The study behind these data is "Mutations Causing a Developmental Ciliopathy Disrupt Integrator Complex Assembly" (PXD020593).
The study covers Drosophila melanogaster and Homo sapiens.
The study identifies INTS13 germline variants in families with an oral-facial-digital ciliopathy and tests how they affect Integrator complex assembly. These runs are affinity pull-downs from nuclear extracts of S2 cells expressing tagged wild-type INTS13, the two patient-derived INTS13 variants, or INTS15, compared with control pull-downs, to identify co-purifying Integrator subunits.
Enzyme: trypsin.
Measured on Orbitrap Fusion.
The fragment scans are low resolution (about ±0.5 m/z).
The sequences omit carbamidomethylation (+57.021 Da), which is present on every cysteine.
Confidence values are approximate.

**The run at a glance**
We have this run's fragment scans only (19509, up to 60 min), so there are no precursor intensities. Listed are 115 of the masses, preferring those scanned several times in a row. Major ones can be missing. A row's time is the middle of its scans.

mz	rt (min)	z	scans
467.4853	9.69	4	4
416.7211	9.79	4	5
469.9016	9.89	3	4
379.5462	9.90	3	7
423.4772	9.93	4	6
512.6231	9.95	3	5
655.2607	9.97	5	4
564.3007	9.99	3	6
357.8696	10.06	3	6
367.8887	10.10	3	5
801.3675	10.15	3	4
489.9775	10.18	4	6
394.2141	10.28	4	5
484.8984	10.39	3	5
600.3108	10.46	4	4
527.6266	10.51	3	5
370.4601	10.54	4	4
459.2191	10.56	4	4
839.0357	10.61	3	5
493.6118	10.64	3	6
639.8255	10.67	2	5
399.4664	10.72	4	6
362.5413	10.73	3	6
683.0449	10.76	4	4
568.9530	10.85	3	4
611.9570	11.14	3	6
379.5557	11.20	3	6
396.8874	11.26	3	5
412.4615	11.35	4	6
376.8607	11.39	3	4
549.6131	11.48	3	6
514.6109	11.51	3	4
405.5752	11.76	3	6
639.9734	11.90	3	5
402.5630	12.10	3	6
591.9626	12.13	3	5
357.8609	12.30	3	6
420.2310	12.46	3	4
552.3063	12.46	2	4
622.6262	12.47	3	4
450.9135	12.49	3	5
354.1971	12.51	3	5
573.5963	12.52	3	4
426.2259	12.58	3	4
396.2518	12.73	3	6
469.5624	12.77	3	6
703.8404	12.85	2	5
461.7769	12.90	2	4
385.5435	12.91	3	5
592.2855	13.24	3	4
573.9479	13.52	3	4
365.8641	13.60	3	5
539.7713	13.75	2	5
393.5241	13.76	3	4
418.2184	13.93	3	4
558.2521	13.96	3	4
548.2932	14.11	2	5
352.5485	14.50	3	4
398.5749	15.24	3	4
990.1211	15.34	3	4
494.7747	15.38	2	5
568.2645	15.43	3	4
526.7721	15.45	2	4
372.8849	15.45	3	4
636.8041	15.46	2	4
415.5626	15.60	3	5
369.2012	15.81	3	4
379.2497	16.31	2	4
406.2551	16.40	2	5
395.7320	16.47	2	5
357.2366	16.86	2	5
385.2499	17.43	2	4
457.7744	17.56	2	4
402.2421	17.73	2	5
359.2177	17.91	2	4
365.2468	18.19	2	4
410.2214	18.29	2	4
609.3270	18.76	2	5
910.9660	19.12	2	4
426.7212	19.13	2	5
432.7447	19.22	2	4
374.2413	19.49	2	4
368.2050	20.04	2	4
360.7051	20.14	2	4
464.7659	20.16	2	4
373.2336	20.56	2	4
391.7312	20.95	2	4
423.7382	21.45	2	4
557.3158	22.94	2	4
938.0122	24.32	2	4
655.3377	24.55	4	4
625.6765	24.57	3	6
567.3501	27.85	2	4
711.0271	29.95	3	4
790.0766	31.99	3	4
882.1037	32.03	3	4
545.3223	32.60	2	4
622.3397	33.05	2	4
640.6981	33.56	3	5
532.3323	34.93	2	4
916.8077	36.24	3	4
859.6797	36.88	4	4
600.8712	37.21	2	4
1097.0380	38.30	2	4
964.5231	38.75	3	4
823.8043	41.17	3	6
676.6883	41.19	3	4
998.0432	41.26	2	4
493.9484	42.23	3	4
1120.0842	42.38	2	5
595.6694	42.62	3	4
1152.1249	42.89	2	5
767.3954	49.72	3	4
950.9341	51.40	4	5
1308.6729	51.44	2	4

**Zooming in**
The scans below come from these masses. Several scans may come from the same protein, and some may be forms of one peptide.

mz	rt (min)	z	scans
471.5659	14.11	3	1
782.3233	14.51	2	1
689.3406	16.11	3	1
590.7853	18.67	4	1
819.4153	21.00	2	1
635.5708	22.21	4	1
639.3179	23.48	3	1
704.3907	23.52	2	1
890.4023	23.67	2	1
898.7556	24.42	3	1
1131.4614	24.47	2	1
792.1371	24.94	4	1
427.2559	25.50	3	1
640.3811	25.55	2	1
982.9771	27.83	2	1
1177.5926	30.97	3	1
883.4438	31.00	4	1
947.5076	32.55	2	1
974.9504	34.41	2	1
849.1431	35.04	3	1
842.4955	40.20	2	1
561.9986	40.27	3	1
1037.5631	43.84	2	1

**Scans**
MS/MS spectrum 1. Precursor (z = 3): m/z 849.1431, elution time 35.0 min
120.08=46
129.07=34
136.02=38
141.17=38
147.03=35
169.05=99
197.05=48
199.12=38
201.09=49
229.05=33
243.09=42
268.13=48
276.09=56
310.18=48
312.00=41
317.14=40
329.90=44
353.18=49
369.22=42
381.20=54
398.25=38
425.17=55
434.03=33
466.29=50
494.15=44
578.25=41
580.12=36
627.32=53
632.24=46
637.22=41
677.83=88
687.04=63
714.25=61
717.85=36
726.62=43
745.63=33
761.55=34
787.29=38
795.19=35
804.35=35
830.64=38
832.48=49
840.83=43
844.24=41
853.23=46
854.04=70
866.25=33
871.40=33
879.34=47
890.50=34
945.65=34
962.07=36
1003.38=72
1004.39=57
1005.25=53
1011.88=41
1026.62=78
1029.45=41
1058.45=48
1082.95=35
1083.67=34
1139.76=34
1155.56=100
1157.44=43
Peak identities: 147.03: y1 +K; 317.14: y3 +VA; 1003.38: y9; 1026.62: y19^2+; 1082.95: y20^2+ +L; 1139.76: y21^2+ +L; 169.05: b2 +AP; 268.13: b3 +V; 381.20: b4 +L; 494.15: b5 +L; 1029.45: b10; 687.04: b13^2+ +QQS; 879.34: b17^2+; 1058.45: b20^2+ +LNM; 129.07: y1-18; 141.17: a2; 1004.39: y9 iso1
Leading candidate: APVLLVVEHAQQSAVNTLNMIVAK
How sure: 0.99
Lower-ranked matches: none
Protein: ATP-dependent chromatin assembly factor large subunit (Acf, Q9V9T4, Drosophila melanogaster)

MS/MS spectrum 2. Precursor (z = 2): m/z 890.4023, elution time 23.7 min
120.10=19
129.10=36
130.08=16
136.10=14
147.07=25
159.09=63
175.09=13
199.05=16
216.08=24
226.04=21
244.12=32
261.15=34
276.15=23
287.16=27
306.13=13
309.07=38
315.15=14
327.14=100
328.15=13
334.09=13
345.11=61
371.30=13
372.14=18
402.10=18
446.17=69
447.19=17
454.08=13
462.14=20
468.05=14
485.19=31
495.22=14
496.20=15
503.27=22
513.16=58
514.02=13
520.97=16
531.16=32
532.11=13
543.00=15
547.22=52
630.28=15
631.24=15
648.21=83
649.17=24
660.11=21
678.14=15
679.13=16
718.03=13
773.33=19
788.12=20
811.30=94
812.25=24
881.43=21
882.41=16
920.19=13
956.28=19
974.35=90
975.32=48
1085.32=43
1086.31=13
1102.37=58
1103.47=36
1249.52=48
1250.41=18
Peak identities: 147.07: y1 +K; 261.15: y2 +N; 446.17: y4 +GQ; 547.22: y5 +T; 648.21: y6 +T; 811.30: y7 +Y; 974.35: y8 +Y; 1102.37: y9 +Q; 1249.52: y10 +F; 345.11: b3 +ESQ; 531.16: b4 +W; 678.14: b5 +F; 129.10: y1-18; 244.12: y2-17; 372.14: y3-17; 630.28: y6-18; 631.24: y6-17; 199.05: b2-18; 327.14: b3-18; 513.16: b4-18; 881.43: p-18^2+; 120.10: imm. F; 136.10: imm. Y; 159.09: imm. W; 447.19: y4 iso1; 514.02: b4-18 iso1; 532.11: b4 iso1; 649.17: y6 iso1; 812.25: y7 iso1; 975.32: y8 iso1; 1103.47: y9 iso1; 1250.41: y10 iso1
Leading candidate: ESQWFQYYTTGQNK
How sure: 0.99
Lower-ranked matches: none
Protein: Palmitoyl-protein thioesterase 1 (Ppt1, Q9W3C7, Drosophila melanogaster)

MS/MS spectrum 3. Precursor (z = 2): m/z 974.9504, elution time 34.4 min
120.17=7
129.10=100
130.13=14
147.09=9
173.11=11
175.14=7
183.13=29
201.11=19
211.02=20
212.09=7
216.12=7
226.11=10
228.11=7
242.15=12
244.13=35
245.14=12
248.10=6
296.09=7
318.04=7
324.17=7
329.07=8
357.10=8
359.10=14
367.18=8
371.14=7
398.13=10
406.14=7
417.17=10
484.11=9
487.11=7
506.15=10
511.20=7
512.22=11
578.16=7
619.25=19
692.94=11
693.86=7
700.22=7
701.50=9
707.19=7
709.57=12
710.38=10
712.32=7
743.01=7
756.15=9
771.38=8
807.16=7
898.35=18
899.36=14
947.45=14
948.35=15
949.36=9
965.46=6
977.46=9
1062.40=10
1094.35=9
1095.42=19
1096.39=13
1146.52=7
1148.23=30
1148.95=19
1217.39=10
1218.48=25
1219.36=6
Peak identities: 147.09: y1 +K; 756.15: y6; 1146.52: y9 +QMM; 1217.39: y10 +A; 506.15: b4; 1062.40: b9; 129.10: y1-18; 244.13: y2-18; 359.10: y3 or b3-18; 619.25: y5 or b5; 120.17: imm. F
Leading candidate: DFNELIAQMMHPYPDK
How sure: 0.90
Lower-ranked matches: none
Protein: Wee1-like protein kinase (Wee1, P54350, Drosophila melanogaster)

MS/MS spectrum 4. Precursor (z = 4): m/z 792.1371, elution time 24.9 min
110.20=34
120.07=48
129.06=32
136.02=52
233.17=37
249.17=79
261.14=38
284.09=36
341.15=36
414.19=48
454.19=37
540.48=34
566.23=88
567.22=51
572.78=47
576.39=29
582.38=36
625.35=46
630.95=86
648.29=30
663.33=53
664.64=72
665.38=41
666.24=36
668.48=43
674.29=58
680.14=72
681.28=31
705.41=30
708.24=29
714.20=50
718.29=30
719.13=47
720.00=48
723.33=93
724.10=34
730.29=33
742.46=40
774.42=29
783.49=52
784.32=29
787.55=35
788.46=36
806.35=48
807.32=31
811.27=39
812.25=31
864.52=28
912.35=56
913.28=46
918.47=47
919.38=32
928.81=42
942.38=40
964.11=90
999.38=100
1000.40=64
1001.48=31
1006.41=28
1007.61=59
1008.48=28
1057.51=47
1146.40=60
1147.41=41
Peak identities: 284.09: y2 +HK; 566.23: y5 +PNA; 680.14: y6 +N; 811.27: y7 +M; 912.35: y8 +T; 999.38: y9 +S; 1146.40: y10 +F; 864.52: y15^2+; 414.19: b3 +YIH; 730.29: b6 +SND; 942.38: b8 +LV; 663.33: b11^2+ +HMD; 720.00: b12^2+ +L; 129.06: y1-18; 249.17: a2; 787.55: p-18^4+; 120.07: imm. F; 136.02: imm. Y; 681.28: y6 iso1; 1000.40: y9 iso1; 1147.41: y10 iso1
Leading candidate: YIHSNDLVHMDLKPENIFSTMNPNAHK
How sure: 0.99
Lower-ranked matches: none
Protein: Wee1-like protein kinase (Wee1, P54350, Drosophila melanogaster)

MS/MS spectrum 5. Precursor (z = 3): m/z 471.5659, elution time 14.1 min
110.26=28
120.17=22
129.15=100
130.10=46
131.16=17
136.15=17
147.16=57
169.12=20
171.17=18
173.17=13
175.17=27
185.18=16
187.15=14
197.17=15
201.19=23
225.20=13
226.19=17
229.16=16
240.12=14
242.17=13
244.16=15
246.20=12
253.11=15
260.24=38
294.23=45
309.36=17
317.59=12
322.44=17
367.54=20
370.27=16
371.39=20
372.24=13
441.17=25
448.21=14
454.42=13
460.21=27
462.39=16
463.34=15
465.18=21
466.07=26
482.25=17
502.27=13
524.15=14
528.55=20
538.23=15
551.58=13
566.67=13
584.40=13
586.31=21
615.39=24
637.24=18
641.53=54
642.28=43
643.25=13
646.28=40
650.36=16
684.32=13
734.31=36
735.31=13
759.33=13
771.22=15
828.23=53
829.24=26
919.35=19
Peak identities: 147.16: y1 +K; 260.24: y2 +L; 646.28: y6; 759.33: y7 +L; 919.35: y8 +C; 586.31: y10^2+ +DH; 650.36: y11^2+ +Q; 242.17: b2 +IQ; 129.15: y1-18; 637.24: b5-17; 460.21: y4 or y8^2+; 110.26: imm. H
Leading candidate: IQDHCLGEAELK
How sure: 0.99
Lower-ranked matches: none
Protein: Wee1-like protein kinase (Wee1, P54350, Drosophila melanogaster)

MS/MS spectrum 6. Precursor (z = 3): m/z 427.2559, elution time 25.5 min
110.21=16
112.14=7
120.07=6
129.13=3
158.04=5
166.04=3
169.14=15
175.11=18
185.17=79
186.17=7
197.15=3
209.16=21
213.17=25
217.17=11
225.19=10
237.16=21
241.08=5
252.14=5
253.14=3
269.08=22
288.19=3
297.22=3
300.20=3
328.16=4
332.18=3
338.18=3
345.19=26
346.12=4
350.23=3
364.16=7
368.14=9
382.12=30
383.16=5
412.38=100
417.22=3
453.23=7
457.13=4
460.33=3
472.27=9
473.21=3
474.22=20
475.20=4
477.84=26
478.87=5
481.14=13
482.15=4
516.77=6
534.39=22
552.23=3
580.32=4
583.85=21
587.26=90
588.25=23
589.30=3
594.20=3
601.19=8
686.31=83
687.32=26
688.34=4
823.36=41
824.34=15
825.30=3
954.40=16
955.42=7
Peak identities: 175.11: y1 +R; 288.19: y2 +L; 345.19: y3 +G; 474.22: y4 +E; 587.26: y5 +I; 686.31: y6 +V; 823.36: y7 +H; 412.38: y7^2+; 954.40: y8 +M; 477.84: y8^2+; 534.39: y9^2+ +L; 583.85: y10^2+ +V; 213.17: b2 +IV; 594.20: b5 +LMH; 158.04: y1-17; 328.16: y3-17; 185.17: a2; 110.21: imm. H; 475.20: y4 iso1; 588.25: y5 iso1; 687.32: y6 iso1; 824.34: y7 iso1; 955.42: y8 iso1
Leading candidate: IVLMHVIEGLR
How sure: 0.99
Lower-ranked matches: none
Protein: Wee1-like protein kinase (Wee1, P54350, Drosophila melanogaster)

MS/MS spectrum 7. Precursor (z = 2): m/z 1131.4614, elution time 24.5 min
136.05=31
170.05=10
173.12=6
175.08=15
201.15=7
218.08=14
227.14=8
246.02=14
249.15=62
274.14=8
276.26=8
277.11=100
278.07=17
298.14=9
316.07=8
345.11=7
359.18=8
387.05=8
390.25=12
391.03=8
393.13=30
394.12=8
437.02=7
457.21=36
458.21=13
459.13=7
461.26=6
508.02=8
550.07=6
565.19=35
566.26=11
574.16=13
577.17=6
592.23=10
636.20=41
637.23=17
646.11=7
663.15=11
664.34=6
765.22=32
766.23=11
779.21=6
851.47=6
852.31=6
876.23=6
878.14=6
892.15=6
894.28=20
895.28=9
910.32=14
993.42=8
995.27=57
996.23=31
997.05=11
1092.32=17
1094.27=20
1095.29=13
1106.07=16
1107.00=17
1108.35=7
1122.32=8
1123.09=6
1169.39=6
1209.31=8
Peak identities: 175.08: y1 +R; 393.13: y3 +SM; 508.02: y4 +D; 565.19: y5 +G; 636.20: y6 +A; 765.22: y7 +E; 894.28: y8 +E; 995.27: y9 +T; 1209.31: y11 +DV; 993.42: y18^2+; 277.11: b2 +YL; 390.25: b3 +L; 592.23: b5 +SD; 876.23: y8-18; 574.16: b5-18; 249.15: a2; 910.32: a8; 663.15: b6 or y12^2+; 1122.32: p-18^2+; 394.12: y3 iso1; 566.26: y5 iso1; 637.23: y6 iso1; 766.23: y7 iso1; 895.28: y8 iso1; 996.23: y9 iso1
Leading candidate: YLLSDACDDDVTEEAGDSMR
How sure: 0.99
Lower-ranked matches: none
Protein: Wee1-like protein kinase (Wee1, P54350, Drosophila melanogaster)

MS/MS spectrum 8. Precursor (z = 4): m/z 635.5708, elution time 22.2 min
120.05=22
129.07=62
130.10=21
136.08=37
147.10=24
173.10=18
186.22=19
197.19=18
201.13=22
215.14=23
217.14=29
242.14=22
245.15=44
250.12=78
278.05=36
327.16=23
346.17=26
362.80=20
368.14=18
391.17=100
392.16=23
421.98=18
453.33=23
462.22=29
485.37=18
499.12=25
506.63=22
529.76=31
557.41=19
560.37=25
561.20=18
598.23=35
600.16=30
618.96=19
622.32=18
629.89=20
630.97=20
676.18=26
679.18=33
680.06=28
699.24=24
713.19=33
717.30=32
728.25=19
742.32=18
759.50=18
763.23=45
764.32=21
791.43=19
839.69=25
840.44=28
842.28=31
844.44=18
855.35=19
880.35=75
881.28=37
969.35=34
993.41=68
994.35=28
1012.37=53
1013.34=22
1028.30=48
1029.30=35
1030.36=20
Peak identities: 147.10: y1 +K; 600.16: y5; 713.19: y6 +L; 1012.37: y9 +PDS; 506.63: y9^2+; 557.41: y10^2+ +T; 679.18: y12^2+ +PF; 453.33: y12^3+; 242.14: b2 +KL; 855.35: b8; 969.35: b9 +N; 129.07: y1-18; 485.37: b9^2+ or y13-18^3+; 120.05: imm. F; 1013.34: y9 iso1
Leading candidate: KLPTQDTANVNPFTPDSLMAHNK
How sure: 0.90
Lower-ranked matches: none
Protein: Wee1-like protein kinase (Wee1, P54350, Drosophila melanogaster)

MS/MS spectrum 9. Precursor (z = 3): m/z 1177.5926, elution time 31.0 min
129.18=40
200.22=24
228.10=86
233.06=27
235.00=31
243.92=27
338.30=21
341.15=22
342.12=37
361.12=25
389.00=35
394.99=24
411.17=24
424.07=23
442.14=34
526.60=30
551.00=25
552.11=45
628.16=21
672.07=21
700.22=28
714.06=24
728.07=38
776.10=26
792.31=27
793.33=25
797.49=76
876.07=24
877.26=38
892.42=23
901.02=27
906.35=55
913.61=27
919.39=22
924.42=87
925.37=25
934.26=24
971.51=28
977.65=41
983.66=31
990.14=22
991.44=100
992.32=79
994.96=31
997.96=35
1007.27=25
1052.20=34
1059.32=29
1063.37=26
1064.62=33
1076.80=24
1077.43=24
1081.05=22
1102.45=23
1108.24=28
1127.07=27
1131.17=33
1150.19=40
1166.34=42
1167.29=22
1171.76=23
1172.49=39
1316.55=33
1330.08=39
Peak identities: 389.00: y3 +ITR; 552.11: y4 +Y; 924.42: y7 +PCD; 1052.20: y8 +K; 526.60: y8^2+; 877.26: y14^2+; 991.44: y16^2+ +PM; 1076.80: y18^2+ +GL; 1150.19: y19^2+ +F; 228.10: b2 +NL; 341.15: b3 +I; 442.14: b4 +T; 424.07: b4-18; 1102.45: b11-17; 797.49: b8 or y13^2+; 1171.76: p-18^3+; 925.37: y7 iso1
Leading candidate: NLITLGGQHQGIFGLPMCPTLTEKPCDYITR
How sure: 0.90
Lower-ranked matches: none
Protein: Palmitoyl-protein thioesterase 1 (Ppt1, Q9W3C7, Drosophila melanogaster)

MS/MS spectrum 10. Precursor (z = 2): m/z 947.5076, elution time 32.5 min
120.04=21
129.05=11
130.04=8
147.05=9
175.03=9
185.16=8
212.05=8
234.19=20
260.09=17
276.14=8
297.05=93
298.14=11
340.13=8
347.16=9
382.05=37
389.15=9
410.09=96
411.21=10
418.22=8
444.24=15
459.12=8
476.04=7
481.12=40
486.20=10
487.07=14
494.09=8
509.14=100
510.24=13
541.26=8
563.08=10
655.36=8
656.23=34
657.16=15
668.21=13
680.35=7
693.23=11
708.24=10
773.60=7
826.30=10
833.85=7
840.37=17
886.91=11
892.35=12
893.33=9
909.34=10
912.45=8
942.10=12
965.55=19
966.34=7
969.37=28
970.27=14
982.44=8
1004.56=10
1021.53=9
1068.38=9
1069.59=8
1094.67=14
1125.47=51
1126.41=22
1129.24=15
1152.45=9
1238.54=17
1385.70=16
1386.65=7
Peak identities: 147.05: y1 +K; 347.16: y3 +IS; 418.22: y4 +A; 668.21: y6 +HL; 840.37: y8 +GD; 969.37: y9 +E; 1068.38: y10 +V; 1125.47: y11 +G; 1238.54: y12 +L; 1385.70: y13 +F; 693.23: y13^2+; 892.35: y17^2+; 297.05: b3 +(pyro)-QGQ; 410.09: b4 +L; 509.14: b5 +V; 656.23: b6 +F; 826.30: b8 +LG; 129.05: y1-18; 382.05: a4; 481.12: a5; 120.04: imm. F; 411.21: b4 iso1; 510.24: b5 iso1; 657.16: b6 iso1; 970.27: y9 iso1; 1126.41: y11 iso1; 1386.65: y13 iso1
Leading candidate: (pyro)-QGQLVFLGVEGDHLAISK
How sure: 0.99
Lower-ranked matches: none
Protein: Palmitoyl-protein thioesterase 1 (Ppt1, Q9W3C7, Drosophila melanogaster)

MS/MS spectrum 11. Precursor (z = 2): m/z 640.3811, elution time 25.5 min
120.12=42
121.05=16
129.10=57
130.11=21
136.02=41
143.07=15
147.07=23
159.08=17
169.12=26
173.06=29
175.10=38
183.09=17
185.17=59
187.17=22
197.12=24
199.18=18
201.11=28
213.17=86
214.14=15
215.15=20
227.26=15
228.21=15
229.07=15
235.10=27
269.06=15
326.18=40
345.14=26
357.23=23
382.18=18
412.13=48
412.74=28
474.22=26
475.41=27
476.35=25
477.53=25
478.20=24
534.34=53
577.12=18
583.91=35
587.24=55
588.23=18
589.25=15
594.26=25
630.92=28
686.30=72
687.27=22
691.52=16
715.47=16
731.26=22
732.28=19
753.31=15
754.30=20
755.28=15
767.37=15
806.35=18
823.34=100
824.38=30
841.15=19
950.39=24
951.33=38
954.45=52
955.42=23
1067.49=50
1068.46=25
The same neutral mass as scan 6, at another charge and at about the same time. The peaks in common include scan 6's y4, y5, y6, y7, y7^2+, y8, y9^2+ and y10^2+.
Peak identities: 175.10: y1 +R; 345.14: y3 +GL; 474.22: y4 +E; 587.24: y5 +I; 686.30: y6 +V; 823.34: y7 +H; 412.13: y7^2+; 954.45: y8 +M; 1067.49: y9 +L; 534.34: y9^2+; 583.91: y10^2+ +V; 213.17: b2 +IV; 326.18: b3 +L; 594.26: b5 +MH; 185.17: a2; 806.35: b7 or y7-17; 588.23: y5 iso1; 687.27: y6 iso1; 824.38: y7 iso1; 955.42: y8 iso1; 1068.46: y9 iso1
Leading candidate: IVLMHVIEGLR
How sure: 0.99
Lower-ranked matches: none
Protein: Wee1-like protein kinase (Wee1, P54350, Drosophila melanogaster)

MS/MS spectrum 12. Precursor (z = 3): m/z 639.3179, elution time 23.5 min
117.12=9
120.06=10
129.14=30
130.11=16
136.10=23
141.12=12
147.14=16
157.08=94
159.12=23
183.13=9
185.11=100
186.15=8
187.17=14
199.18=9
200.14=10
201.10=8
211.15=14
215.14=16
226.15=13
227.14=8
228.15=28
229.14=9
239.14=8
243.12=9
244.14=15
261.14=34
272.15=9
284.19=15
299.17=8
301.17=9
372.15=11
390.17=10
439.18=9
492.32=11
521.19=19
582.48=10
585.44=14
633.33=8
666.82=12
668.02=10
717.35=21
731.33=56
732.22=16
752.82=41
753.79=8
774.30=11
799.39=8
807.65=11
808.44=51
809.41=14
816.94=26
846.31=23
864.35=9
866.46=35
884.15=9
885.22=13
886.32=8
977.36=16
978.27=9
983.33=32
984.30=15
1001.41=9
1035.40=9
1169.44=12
Peak identities: 147.14: y1 +K; 261.14: y2 +N; 390.17: y3 +E; 521.19: y4 +M; 731.33: y6 +PI; 846.31: y7 +D; 983.33: y8 +H; 492.32: y8^2+; 1169.44: y9 +W; 585.44: y9^2+; 666.82: y10^2+ +Y; 717.35: y11^2+ +T; 752.82: y12^2+ +A; 816.94: y13^2+ +Q; 866.46: y14^2+ +V; 185.11: b2 +AL; 284.19: b3 +V; 129.14: y1-18; 243.12: y2-18; 244.14: y2-17; 372.15: y3-18; 157.08: a2; 136.10: imm. Y; 159.12: imm. W; 732.22: y6 iso1; 984.30: y8 iso1
Leading candidate: ALVQATYWHDPIMENK
How sure: 0.99
Lower-ranked matches: none
Protein: Palmitoyl-protein thioesterase 1 (Ppt1, Q9W3C7, Drosophila melanogaster)

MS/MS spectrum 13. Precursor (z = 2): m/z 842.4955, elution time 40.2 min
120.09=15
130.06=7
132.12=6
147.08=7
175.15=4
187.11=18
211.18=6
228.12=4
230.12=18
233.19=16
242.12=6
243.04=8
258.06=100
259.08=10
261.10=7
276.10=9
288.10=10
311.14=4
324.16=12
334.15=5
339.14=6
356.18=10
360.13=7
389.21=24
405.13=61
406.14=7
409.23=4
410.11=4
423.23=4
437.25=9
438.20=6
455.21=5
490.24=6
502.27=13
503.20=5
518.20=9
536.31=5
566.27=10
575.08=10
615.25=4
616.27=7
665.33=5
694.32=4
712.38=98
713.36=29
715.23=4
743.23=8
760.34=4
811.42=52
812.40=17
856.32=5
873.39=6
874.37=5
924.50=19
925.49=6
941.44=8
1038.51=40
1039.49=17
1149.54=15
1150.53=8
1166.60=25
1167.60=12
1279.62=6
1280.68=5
Peak identities: 147.08: y1 +K; 276.10: y2 +E; 389.21: y3 +L; 502.27: y4 +L; 615.25: y5 +L; 712.38: y6 +P; 811.42: y7 +V; 924.50: y8 +I; 1038.51: y9 +N; 1166.60: y10 +Q; 1279.62: y11 +I; 258.06: b2 +AW; 405.13: b3 +F; 518.20: b4 +I; 760.34: b6 +QN; 873.39: b7 +I; 130.06: y1-17; 694.32: y6-18; 1149.54: y10-17; 743.23: b6-17; 856.32: b7-17; 230.12: a2; 490.24: a4; 120.09: imm. F; 406.14: b3 iso1; 503.20: y4 iso1; 713.36: y6 iso1; 812.40: y7 iso1; 925.49: y8 iso1; 1039.49: y9 iso1; 1150.53: y10-17 iso1; 1167.60: y10 iso1; 1280.68: y11 iso1
Leading candidate: AWFIQNIVPLLLEK
How sure: 0.99
Lower-ranked matches: none
Protein: Palmitoyl-protein thioesterase 1 (Ppt1, Q9W3C7, Drosophila melanogaster)

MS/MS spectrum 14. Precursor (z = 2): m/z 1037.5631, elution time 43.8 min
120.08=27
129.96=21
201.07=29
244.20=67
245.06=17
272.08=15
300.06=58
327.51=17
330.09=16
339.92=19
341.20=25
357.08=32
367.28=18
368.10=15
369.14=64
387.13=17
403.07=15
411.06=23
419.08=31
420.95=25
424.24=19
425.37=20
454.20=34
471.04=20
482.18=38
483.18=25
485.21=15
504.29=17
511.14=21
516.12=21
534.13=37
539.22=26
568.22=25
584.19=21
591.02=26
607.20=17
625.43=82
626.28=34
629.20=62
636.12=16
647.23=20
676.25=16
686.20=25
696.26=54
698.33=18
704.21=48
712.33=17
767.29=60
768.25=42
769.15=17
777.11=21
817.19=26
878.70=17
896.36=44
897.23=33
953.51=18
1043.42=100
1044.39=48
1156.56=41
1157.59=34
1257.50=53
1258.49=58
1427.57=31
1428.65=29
Peak identities: 244.20: y2 +PK; 357.08: y3 +L; 454.20: y4 +P; 511.14: y5 +G; 568.22: y6 +G; 625.43: y7 +G; 696.26: y8 +A; 767.29: y9 +A; 896.36: y10 +E; 1043.42: y11 +F; 1156.56: y12 +L; 1257.50: y13 +T; 1427.57: y15 +GI; 300.06: b3 +ADI; 534.13: b5 +FS; 647.23: b6 +L; 704.21: b7 +G; 817.19: b8 +I; 129.96: y1-17; 607.20: y7-18; 516.12: b5-18; 686.20: b7-18; 272.08: a3; 419.08: a4; 676.25: a7; 629.20: b6-18 or y13^2+; 120.08: imm. F; 626.28: y7 iso1; 897.23: y10 iso1; 1044.39: y11 iso1; 1157.59: y12 iso1; 1428.65: y15 iso1
Leading candidate: ADIFSLGITLFEAAGGGPLPK
How sure: 0.98
Lower-ranked matches: none
Protein: Wee1-like protein kinase (Wee1, P54350, Drosophila melanogaster)

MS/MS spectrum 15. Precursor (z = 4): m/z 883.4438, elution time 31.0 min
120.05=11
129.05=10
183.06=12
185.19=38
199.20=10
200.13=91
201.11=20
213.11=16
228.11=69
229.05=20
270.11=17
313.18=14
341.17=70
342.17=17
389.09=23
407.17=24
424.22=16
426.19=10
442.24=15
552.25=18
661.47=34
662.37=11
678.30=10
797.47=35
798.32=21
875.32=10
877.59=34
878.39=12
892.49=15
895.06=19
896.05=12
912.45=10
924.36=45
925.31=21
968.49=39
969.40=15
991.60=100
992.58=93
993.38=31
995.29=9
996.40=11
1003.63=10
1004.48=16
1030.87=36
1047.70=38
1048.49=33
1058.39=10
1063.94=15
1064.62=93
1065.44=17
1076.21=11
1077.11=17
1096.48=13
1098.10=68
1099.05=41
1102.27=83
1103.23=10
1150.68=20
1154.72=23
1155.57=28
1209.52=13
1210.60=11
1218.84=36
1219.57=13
Same neutral mass as scan 9, at another charge and at about the same time. Shared peaks include scan 9's b2, b3, b4, y3, y4, y7, y14^2+ and y16^2+.
Peak identities: 389.09: y3 +ITR; 552.25: y4 +Y; 924.36: y7 +PCD; 877.59: y14^2+; 991.60: y16^2+ +PM; 661.47: y16^3+; 1030.87: y27^3+; 1102.27: y29^3+ +IT; 228.11: b2 +NL; 341.17: b3 +I; 442.24: b4 +T; 424.22: b4-18; 200.13: a2; 313.18: a3; 797.47: b8 or y13^2+; 120.05: imm. F; 925.31: y7 iso1
Leading candidate: NLITLGGQHQGIFGLPMCPTLTEKPCDYITR
How sure: 0.90
Lower-ranked matches: none
Protein: Palmitoyl-protein thioesterase 1 (Ppt1, Q9W3C7, Drosophila melanogaster)

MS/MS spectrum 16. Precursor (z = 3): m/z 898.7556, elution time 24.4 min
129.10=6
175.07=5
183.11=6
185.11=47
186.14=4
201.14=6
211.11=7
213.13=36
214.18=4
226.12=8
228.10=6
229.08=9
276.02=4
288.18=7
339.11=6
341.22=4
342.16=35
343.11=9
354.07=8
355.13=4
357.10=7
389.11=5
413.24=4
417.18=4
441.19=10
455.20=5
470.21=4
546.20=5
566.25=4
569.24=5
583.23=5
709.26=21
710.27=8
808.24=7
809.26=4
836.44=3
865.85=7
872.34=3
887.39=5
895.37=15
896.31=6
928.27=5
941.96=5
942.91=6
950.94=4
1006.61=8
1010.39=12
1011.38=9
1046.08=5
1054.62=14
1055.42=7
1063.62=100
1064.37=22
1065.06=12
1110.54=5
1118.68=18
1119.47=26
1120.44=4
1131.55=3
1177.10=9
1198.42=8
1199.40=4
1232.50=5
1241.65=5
Peak identities: 175.07: y1 +R; 288.18: y2 +L; 417.18: y3 +E; 546.20: y4 +E; 709.26: y5 +Y; 895.37: y7 +SV; 1010.39: y8 +D; 1198.42: y10 +GM; 836.44: y14^2+; 950.94: y16^2+ +QT; 1063.62: y18^2+ +PQ; 1177.10: y20^2+ +VQ; 1241.65: y21^2+ +E; 213.13: b2 +LV; 342.16: b3 +E; 441.19: b4 +V; 569.24: b5 +Q; 1054.62: y18-18^2+; 1118.68: y19-18^2+; 1232.50: y21-18^2+; 185.11: a2; 413.24: a4; 710.27: y5 iso1; 896.31: y7 iso1; 1011.38: y8 iso1; 1199.40: y10 iso1
Leading candidate: LVEVQPQQTKDDDGMDSVYEELR
How sure: 0.99
Lower-ranked matches: none
Protein: Wee1-like protein kinase (Wee1, P54350, Drosophila melanogaster)

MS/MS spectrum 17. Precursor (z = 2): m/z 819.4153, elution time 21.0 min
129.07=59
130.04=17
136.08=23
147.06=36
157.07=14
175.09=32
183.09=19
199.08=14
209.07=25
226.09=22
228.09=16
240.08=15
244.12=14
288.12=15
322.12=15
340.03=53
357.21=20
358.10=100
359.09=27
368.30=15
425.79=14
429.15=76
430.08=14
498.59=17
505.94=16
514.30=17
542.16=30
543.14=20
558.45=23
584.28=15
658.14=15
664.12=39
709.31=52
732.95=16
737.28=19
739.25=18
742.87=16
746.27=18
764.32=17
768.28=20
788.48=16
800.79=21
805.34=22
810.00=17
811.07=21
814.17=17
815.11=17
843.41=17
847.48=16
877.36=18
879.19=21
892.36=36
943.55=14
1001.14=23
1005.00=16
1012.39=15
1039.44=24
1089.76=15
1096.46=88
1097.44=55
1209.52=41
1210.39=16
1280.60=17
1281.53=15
Peak identities: 175.09: y1 +R; 288.12: y2 +L; 805.34: y7; 892.36: y8 +S; 1039.44: y9 +F; 1096.46: y10 +G; 1209.52: y11 +I; 1280.60: y12 +A; 709.31: y13^2+ +H; 358.10: b3 +GYH; 429.15: b4 +A; 542.16: b5 +I; 746.27: b7 +GF; 157.07: y1-18; 340.03: b3-18; 136.08: imm. Y; 359.09: b3 iso1; 430.08: b4 iso1; 1097.44: y10 iso1; 1210.39: y11 iso1; 1281.53: y12 iso1
Leading candidate: GYHAIGFSQGGQFLR
How sure: 0.99
Lower-ranked matches: none
Protein: Palmitoyl-protein thioesterase 1 (Ppt1, Q9W3C7, Drosophila melanogaster)

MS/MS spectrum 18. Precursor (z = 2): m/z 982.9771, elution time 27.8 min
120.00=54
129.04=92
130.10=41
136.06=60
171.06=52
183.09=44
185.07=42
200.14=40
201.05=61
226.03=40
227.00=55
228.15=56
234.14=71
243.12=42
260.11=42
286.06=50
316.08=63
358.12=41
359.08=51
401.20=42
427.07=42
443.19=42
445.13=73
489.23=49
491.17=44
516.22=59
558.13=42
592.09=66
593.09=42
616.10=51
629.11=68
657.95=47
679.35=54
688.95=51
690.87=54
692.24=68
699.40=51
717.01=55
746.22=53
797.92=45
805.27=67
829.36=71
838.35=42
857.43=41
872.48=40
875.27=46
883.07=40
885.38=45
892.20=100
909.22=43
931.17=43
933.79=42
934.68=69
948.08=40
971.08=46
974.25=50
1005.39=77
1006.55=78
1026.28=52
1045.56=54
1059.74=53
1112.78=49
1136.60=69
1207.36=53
Peak identities: 234.14: y2 +SK; 491.17: y4 +EQ; 592.09: y5 +T; 805.27: y7 +NV; 892.20: y8 +S; 1005.39: y9 +L; 1136.60: y10 +M; 1207.36: y11 +A; 883.07: y16^2+; 201.05: b2 +IS; 316.08: b3 +D; 558.13: b5 +LE; 629.11: b6 +A; 829.36: b8 +EA; 974.25: p-18^2+
Leading candidate: ISDLEAEAMLSNVTEQSK
How sure: 0.98
Lower-ranked matches: none
Protein: Nucleoprotein TPR (Mgtor, A1Z8P9, Drosophila melanogaster)

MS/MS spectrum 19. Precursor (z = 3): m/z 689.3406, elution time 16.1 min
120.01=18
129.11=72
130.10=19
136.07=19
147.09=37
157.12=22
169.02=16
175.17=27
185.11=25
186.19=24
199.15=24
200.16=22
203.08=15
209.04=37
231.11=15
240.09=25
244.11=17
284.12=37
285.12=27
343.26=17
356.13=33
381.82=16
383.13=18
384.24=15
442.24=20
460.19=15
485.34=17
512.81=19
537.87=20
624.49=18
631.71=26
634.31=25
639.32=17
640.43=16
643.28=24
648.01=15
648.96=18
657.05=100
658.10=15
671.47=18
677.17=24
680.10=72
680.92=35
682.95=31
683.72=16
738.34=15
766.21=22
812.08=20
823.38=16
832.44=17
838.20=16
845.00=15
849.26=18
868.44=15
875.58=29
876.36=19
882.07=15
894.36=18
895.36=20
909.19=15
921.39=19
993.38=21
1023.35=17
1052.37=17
Peak identities: 147.09: y1 +K; 823.38: y6; 1052.37: y8 +TQ; 677.17: y11^2+ +TSL; 209.04: b2 +AH; 356.13: b3 +F; 129.11: y1-18; 639.32: b6-17; 120.01: imm. F; 136.07: imm. Y
Leading candidate: AHFAQTGTSLTQVHNYYK
How sure: 0.90
Lower-ranked matches: none
Protein: SAGA complex subunit Spt7 (Spt7, Q9VX12, Drosophila melanogaster)

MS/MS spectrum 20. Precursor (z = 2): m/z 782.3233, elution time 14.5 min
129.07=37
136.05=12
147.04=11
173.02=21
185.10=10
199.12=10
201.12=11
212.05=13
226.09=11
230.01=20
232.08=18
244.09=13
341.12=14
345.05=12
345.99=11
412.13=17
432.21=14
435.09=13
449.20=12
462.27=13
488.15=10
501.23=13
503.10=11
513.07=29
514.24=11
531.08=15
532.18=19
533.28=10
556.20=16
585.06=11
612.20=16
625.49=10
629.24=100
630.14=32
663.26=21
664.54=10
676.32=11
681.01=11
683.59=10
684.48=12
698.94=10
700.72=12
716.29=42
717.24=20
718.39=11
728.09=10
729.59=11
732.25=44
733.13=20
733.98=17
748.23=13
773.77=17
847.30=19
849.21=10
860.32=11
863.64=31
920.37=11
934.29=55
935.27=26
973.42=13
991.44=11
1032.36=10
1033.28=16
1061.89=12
Peak identities: 147.04: y1 +K; 435.09: y3 +CQ; 532.18: y4 +P; 629.24: y5 +P; 716.29: y6 +S; 847.30: y7 +M; 934.29: y8 +S; 1033.28: y9 +V; 244.09: b3 +EGG; 531.08: b6 +DGD; 1032.36: b11; 129.07: y1-18; 226.09: b3-18; 341.12: b4-18; 513.07: b6-18; 503.10: a6; 612.20: b7-18 or y5-17; 514.24: b6-18 iso1
Leading candidate: EGGDGDVSMSPPCQK
How sure: 0.99
Lower-ranked matches: none
Protein: Wee1-like protein kinase (Wee1, P54350, Drosophila melanogaster)

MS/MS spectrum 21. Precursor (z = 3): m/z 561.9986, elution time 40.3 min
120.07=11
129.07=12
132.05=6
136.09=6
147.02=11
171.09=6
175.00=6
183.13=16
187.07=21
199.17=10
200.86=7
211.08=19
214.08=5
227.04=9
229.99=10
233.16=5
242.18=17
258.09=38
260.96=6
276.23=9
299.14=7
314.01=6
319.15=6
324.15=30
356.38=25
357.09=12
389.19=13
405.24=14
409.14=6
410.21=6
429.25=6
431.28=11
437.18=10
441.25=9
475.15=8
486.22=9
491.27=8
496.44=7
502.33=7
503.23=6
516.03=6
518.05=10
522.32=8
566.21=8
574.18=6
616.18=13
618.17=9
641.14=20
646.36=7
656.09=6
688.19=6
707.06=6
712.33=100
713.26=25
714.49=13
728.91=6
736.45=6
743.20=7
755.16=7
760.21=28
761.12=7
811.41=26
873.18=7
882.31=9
Same neutral mass as scan 13, in a different charge state and at about the same time. Recurring here: scan 13's b3, b4, b6, y1, y3, y4, y6 and y7.
Peak identities: 147.02: y1 +K; 389.19: y3 +LE; 502.33: y4 +L; 712.33: y6 +PL; 811.41: y7 +V; 258.09: b2 +AW; 405.24: b3 +F; 518.05: b4 +I; 646.36: b5 +Q; 760.21: b6 +N; 437.18: b7^2+ +I; 129.07: y1-18; 229.99: a2; 120.07: imm. F; 713.26: y6 iso1; 761.12: b6 iso1
Leading candidate: AWFIQNIVPLLLEK
How sure: 0.99
Lower-ranked matches: none
Protein: Palmitoyl-protein thioesterase 1 (Ppt1, Q9W3C7, Drosophila melanogaster)

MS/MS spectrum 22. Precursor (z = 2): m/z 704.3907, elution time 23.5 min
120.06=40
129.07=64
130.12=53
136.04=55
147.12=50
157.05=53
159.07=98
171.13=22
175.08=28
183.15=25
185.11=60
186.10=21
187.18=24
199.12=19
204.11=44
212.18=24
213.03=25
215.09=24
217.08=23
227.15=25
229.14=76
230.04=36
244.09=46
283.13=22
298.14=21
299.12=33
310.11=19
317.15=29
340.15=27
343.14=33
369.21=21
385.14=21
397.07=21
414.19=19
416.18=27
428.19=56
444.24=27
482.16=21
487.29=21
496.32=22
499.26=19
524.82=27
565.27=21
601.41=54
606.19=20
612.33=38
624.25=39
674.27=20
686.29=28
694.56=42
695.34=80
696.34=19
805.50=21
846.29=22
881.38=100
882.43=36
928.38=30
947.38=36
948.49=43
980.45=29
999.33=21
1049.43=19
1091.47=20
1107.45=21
Peak identities: 147.12: y1 +K; 204.11: y2 +G; 317.15: y3 +L; 416.18: y4 +V; 487.29: y5 +A; 624.25: y6 +H; 881.38: y8 +WA; 980.45: y9 +V; 612.33: y11^2+ +NE; 185.11: b2 +AL; 299.12: b3 +N; 428.19: b4 +E; 1091.47: b10; 129.07: y1-18; 157.05: a2; 499.26: a5; 159.07: imm. W; 882.43: y8 iso1
Leading candidate: ALNEVWAHAVLGK
How sure: 0.99
Lower-ranked matches: none
Protein: Wee1-like protein kinase (Wee1, P54350, Drosophila melanogaster)

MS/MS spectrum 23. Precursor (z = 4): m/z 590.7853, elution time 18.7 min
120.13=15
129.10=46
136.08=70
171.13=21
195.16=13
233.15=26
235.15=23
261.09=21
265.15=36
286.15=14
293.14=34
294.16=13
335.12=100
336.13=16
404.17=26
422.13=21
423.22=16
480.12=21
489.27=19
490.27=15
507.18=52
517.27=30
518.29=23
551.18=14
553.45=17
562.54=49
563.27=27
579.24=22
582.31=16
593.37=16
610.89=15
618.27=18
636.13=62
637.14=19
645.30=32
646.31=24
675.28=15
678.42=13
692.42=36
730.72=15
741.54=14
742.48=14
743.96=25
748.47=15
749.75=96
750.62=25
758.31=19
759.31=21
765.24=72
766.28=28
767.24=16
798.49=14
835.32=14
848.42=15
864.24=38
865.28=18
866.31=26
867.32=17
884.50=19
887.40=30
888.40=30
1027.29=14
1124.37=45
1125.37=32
Peak identities: 335.12: y2 +CR; 507.18: y4 +GD; 636.13: y5 +E; 765.24: y6 +E; 864.24: y7 +V; 1027.29: y8 +Y; 1124.37: y9 +P; 835.32: y14^2+; 884.50: y15^2+ +V; 749.75: y20^3+; 171.13: b2 +IG; 286.15: b3 +D; 593.37: b6 +LGH; 692.42: b7 +V; 798.49: b15^2+; 136.08: imm. Y; 637.14: y5 iso1; 766.28: y6 iso1; 865.28: y7 iso1; 1125.37: y9 iso1
Leading candidate: IGDLGHVTSVKEPYVEEGDCR
How sure: 0.99
Lower-ranked matches: none
Protein: Wee1-like protein kinase (Wee1, P54350, Drosophila melanogaster)

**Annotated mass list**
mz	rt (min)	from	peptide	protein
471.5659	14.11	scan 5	IQDHCLGEAELK	Wee1
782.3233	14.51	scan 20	EGGDGDVSMSPPCQK	Wee1
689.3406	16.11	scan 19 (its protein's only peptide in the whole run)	AHFAQTGTSLTQVHNYYK	Spt7 (rests on one peptide)
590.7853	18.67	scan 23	IGDLGHVTSVKEPYVEEGDCR	Wee1
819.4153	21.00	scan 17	GYHAIGFSQGGQFLR	Ppt1
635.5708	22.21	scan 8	KLPTQDTANVNPFTPDSLMAHNK	Wee1
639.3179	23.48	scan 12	ALVQATYWHDPIMENK	Ppt1
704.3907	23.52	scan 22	ALNEVWAHAVLGK	Wee1
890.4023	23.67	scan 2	ESQWFQYYTTGQNK	Ppt1
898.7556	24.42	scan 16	LVEVQPQQTKDDDGMDSVYEELR	Wee1
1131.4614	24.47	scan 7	YLLSDACDDDVTEEAGDSMR	Wee1
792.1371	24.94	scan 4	YIHSNDLVHMDLKPENIFSTMNPNAHK	Wee1
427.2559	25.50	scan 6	IVLMHVIEGLR	Wee1
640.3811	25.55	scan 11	IVLMHVIEGLR	Wee1
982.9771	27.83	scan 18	ISDLEAEAMLSNVTEQSK	Mgtor
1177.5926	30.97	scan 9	NLITLGGQHQGIFGLPMCPTLTEKPCDYITR	Ppt1
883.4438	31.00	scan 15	NLITLGGQHQGIFGLPMCPTLTEKPCDYITR	Ppt1
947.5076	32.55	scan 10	(pyro)-QGQLVFLGVEGDHLAISK	Ppt1
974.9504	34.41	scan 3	DFNELIAQMMHPYPDK	Wee1
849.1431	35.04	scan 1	APVLLVVEHAQQSAVNTLNMIVAK	Acf
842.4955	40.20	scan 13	AWFIQNIVPLLLEK	Ppt1
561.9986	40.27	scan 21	AWFIQNIVPLLLEK	Ppt1
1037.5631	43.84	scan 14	ADIFSLGITLFEAAGGGPLPK	Wee1

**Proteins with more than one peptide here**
- Scans 2, 9, 10, 12, 13, 15, 17 and 21: 6 peptides of Palmitoyl-protein thioesterase 1 (Ppt1, Q9W3C7, Drosophila melanogaster). These scans cover residues 116-130, 143-173, 187-202, 248-261 and 283-314 of its 314 residues.
- Scans 3, 4, 5, 6, 7, 8, 11, 14, 16, 20, 22 and 23: 11 peptides of Wee1-like protein kinase (Wee1, P54350, Drosophila melanogaster). These scans cover residues 78-92, 152-174, 196-215, 283-295, 328-400, 410-430, 447-467 and 489-504 of its 609 residues.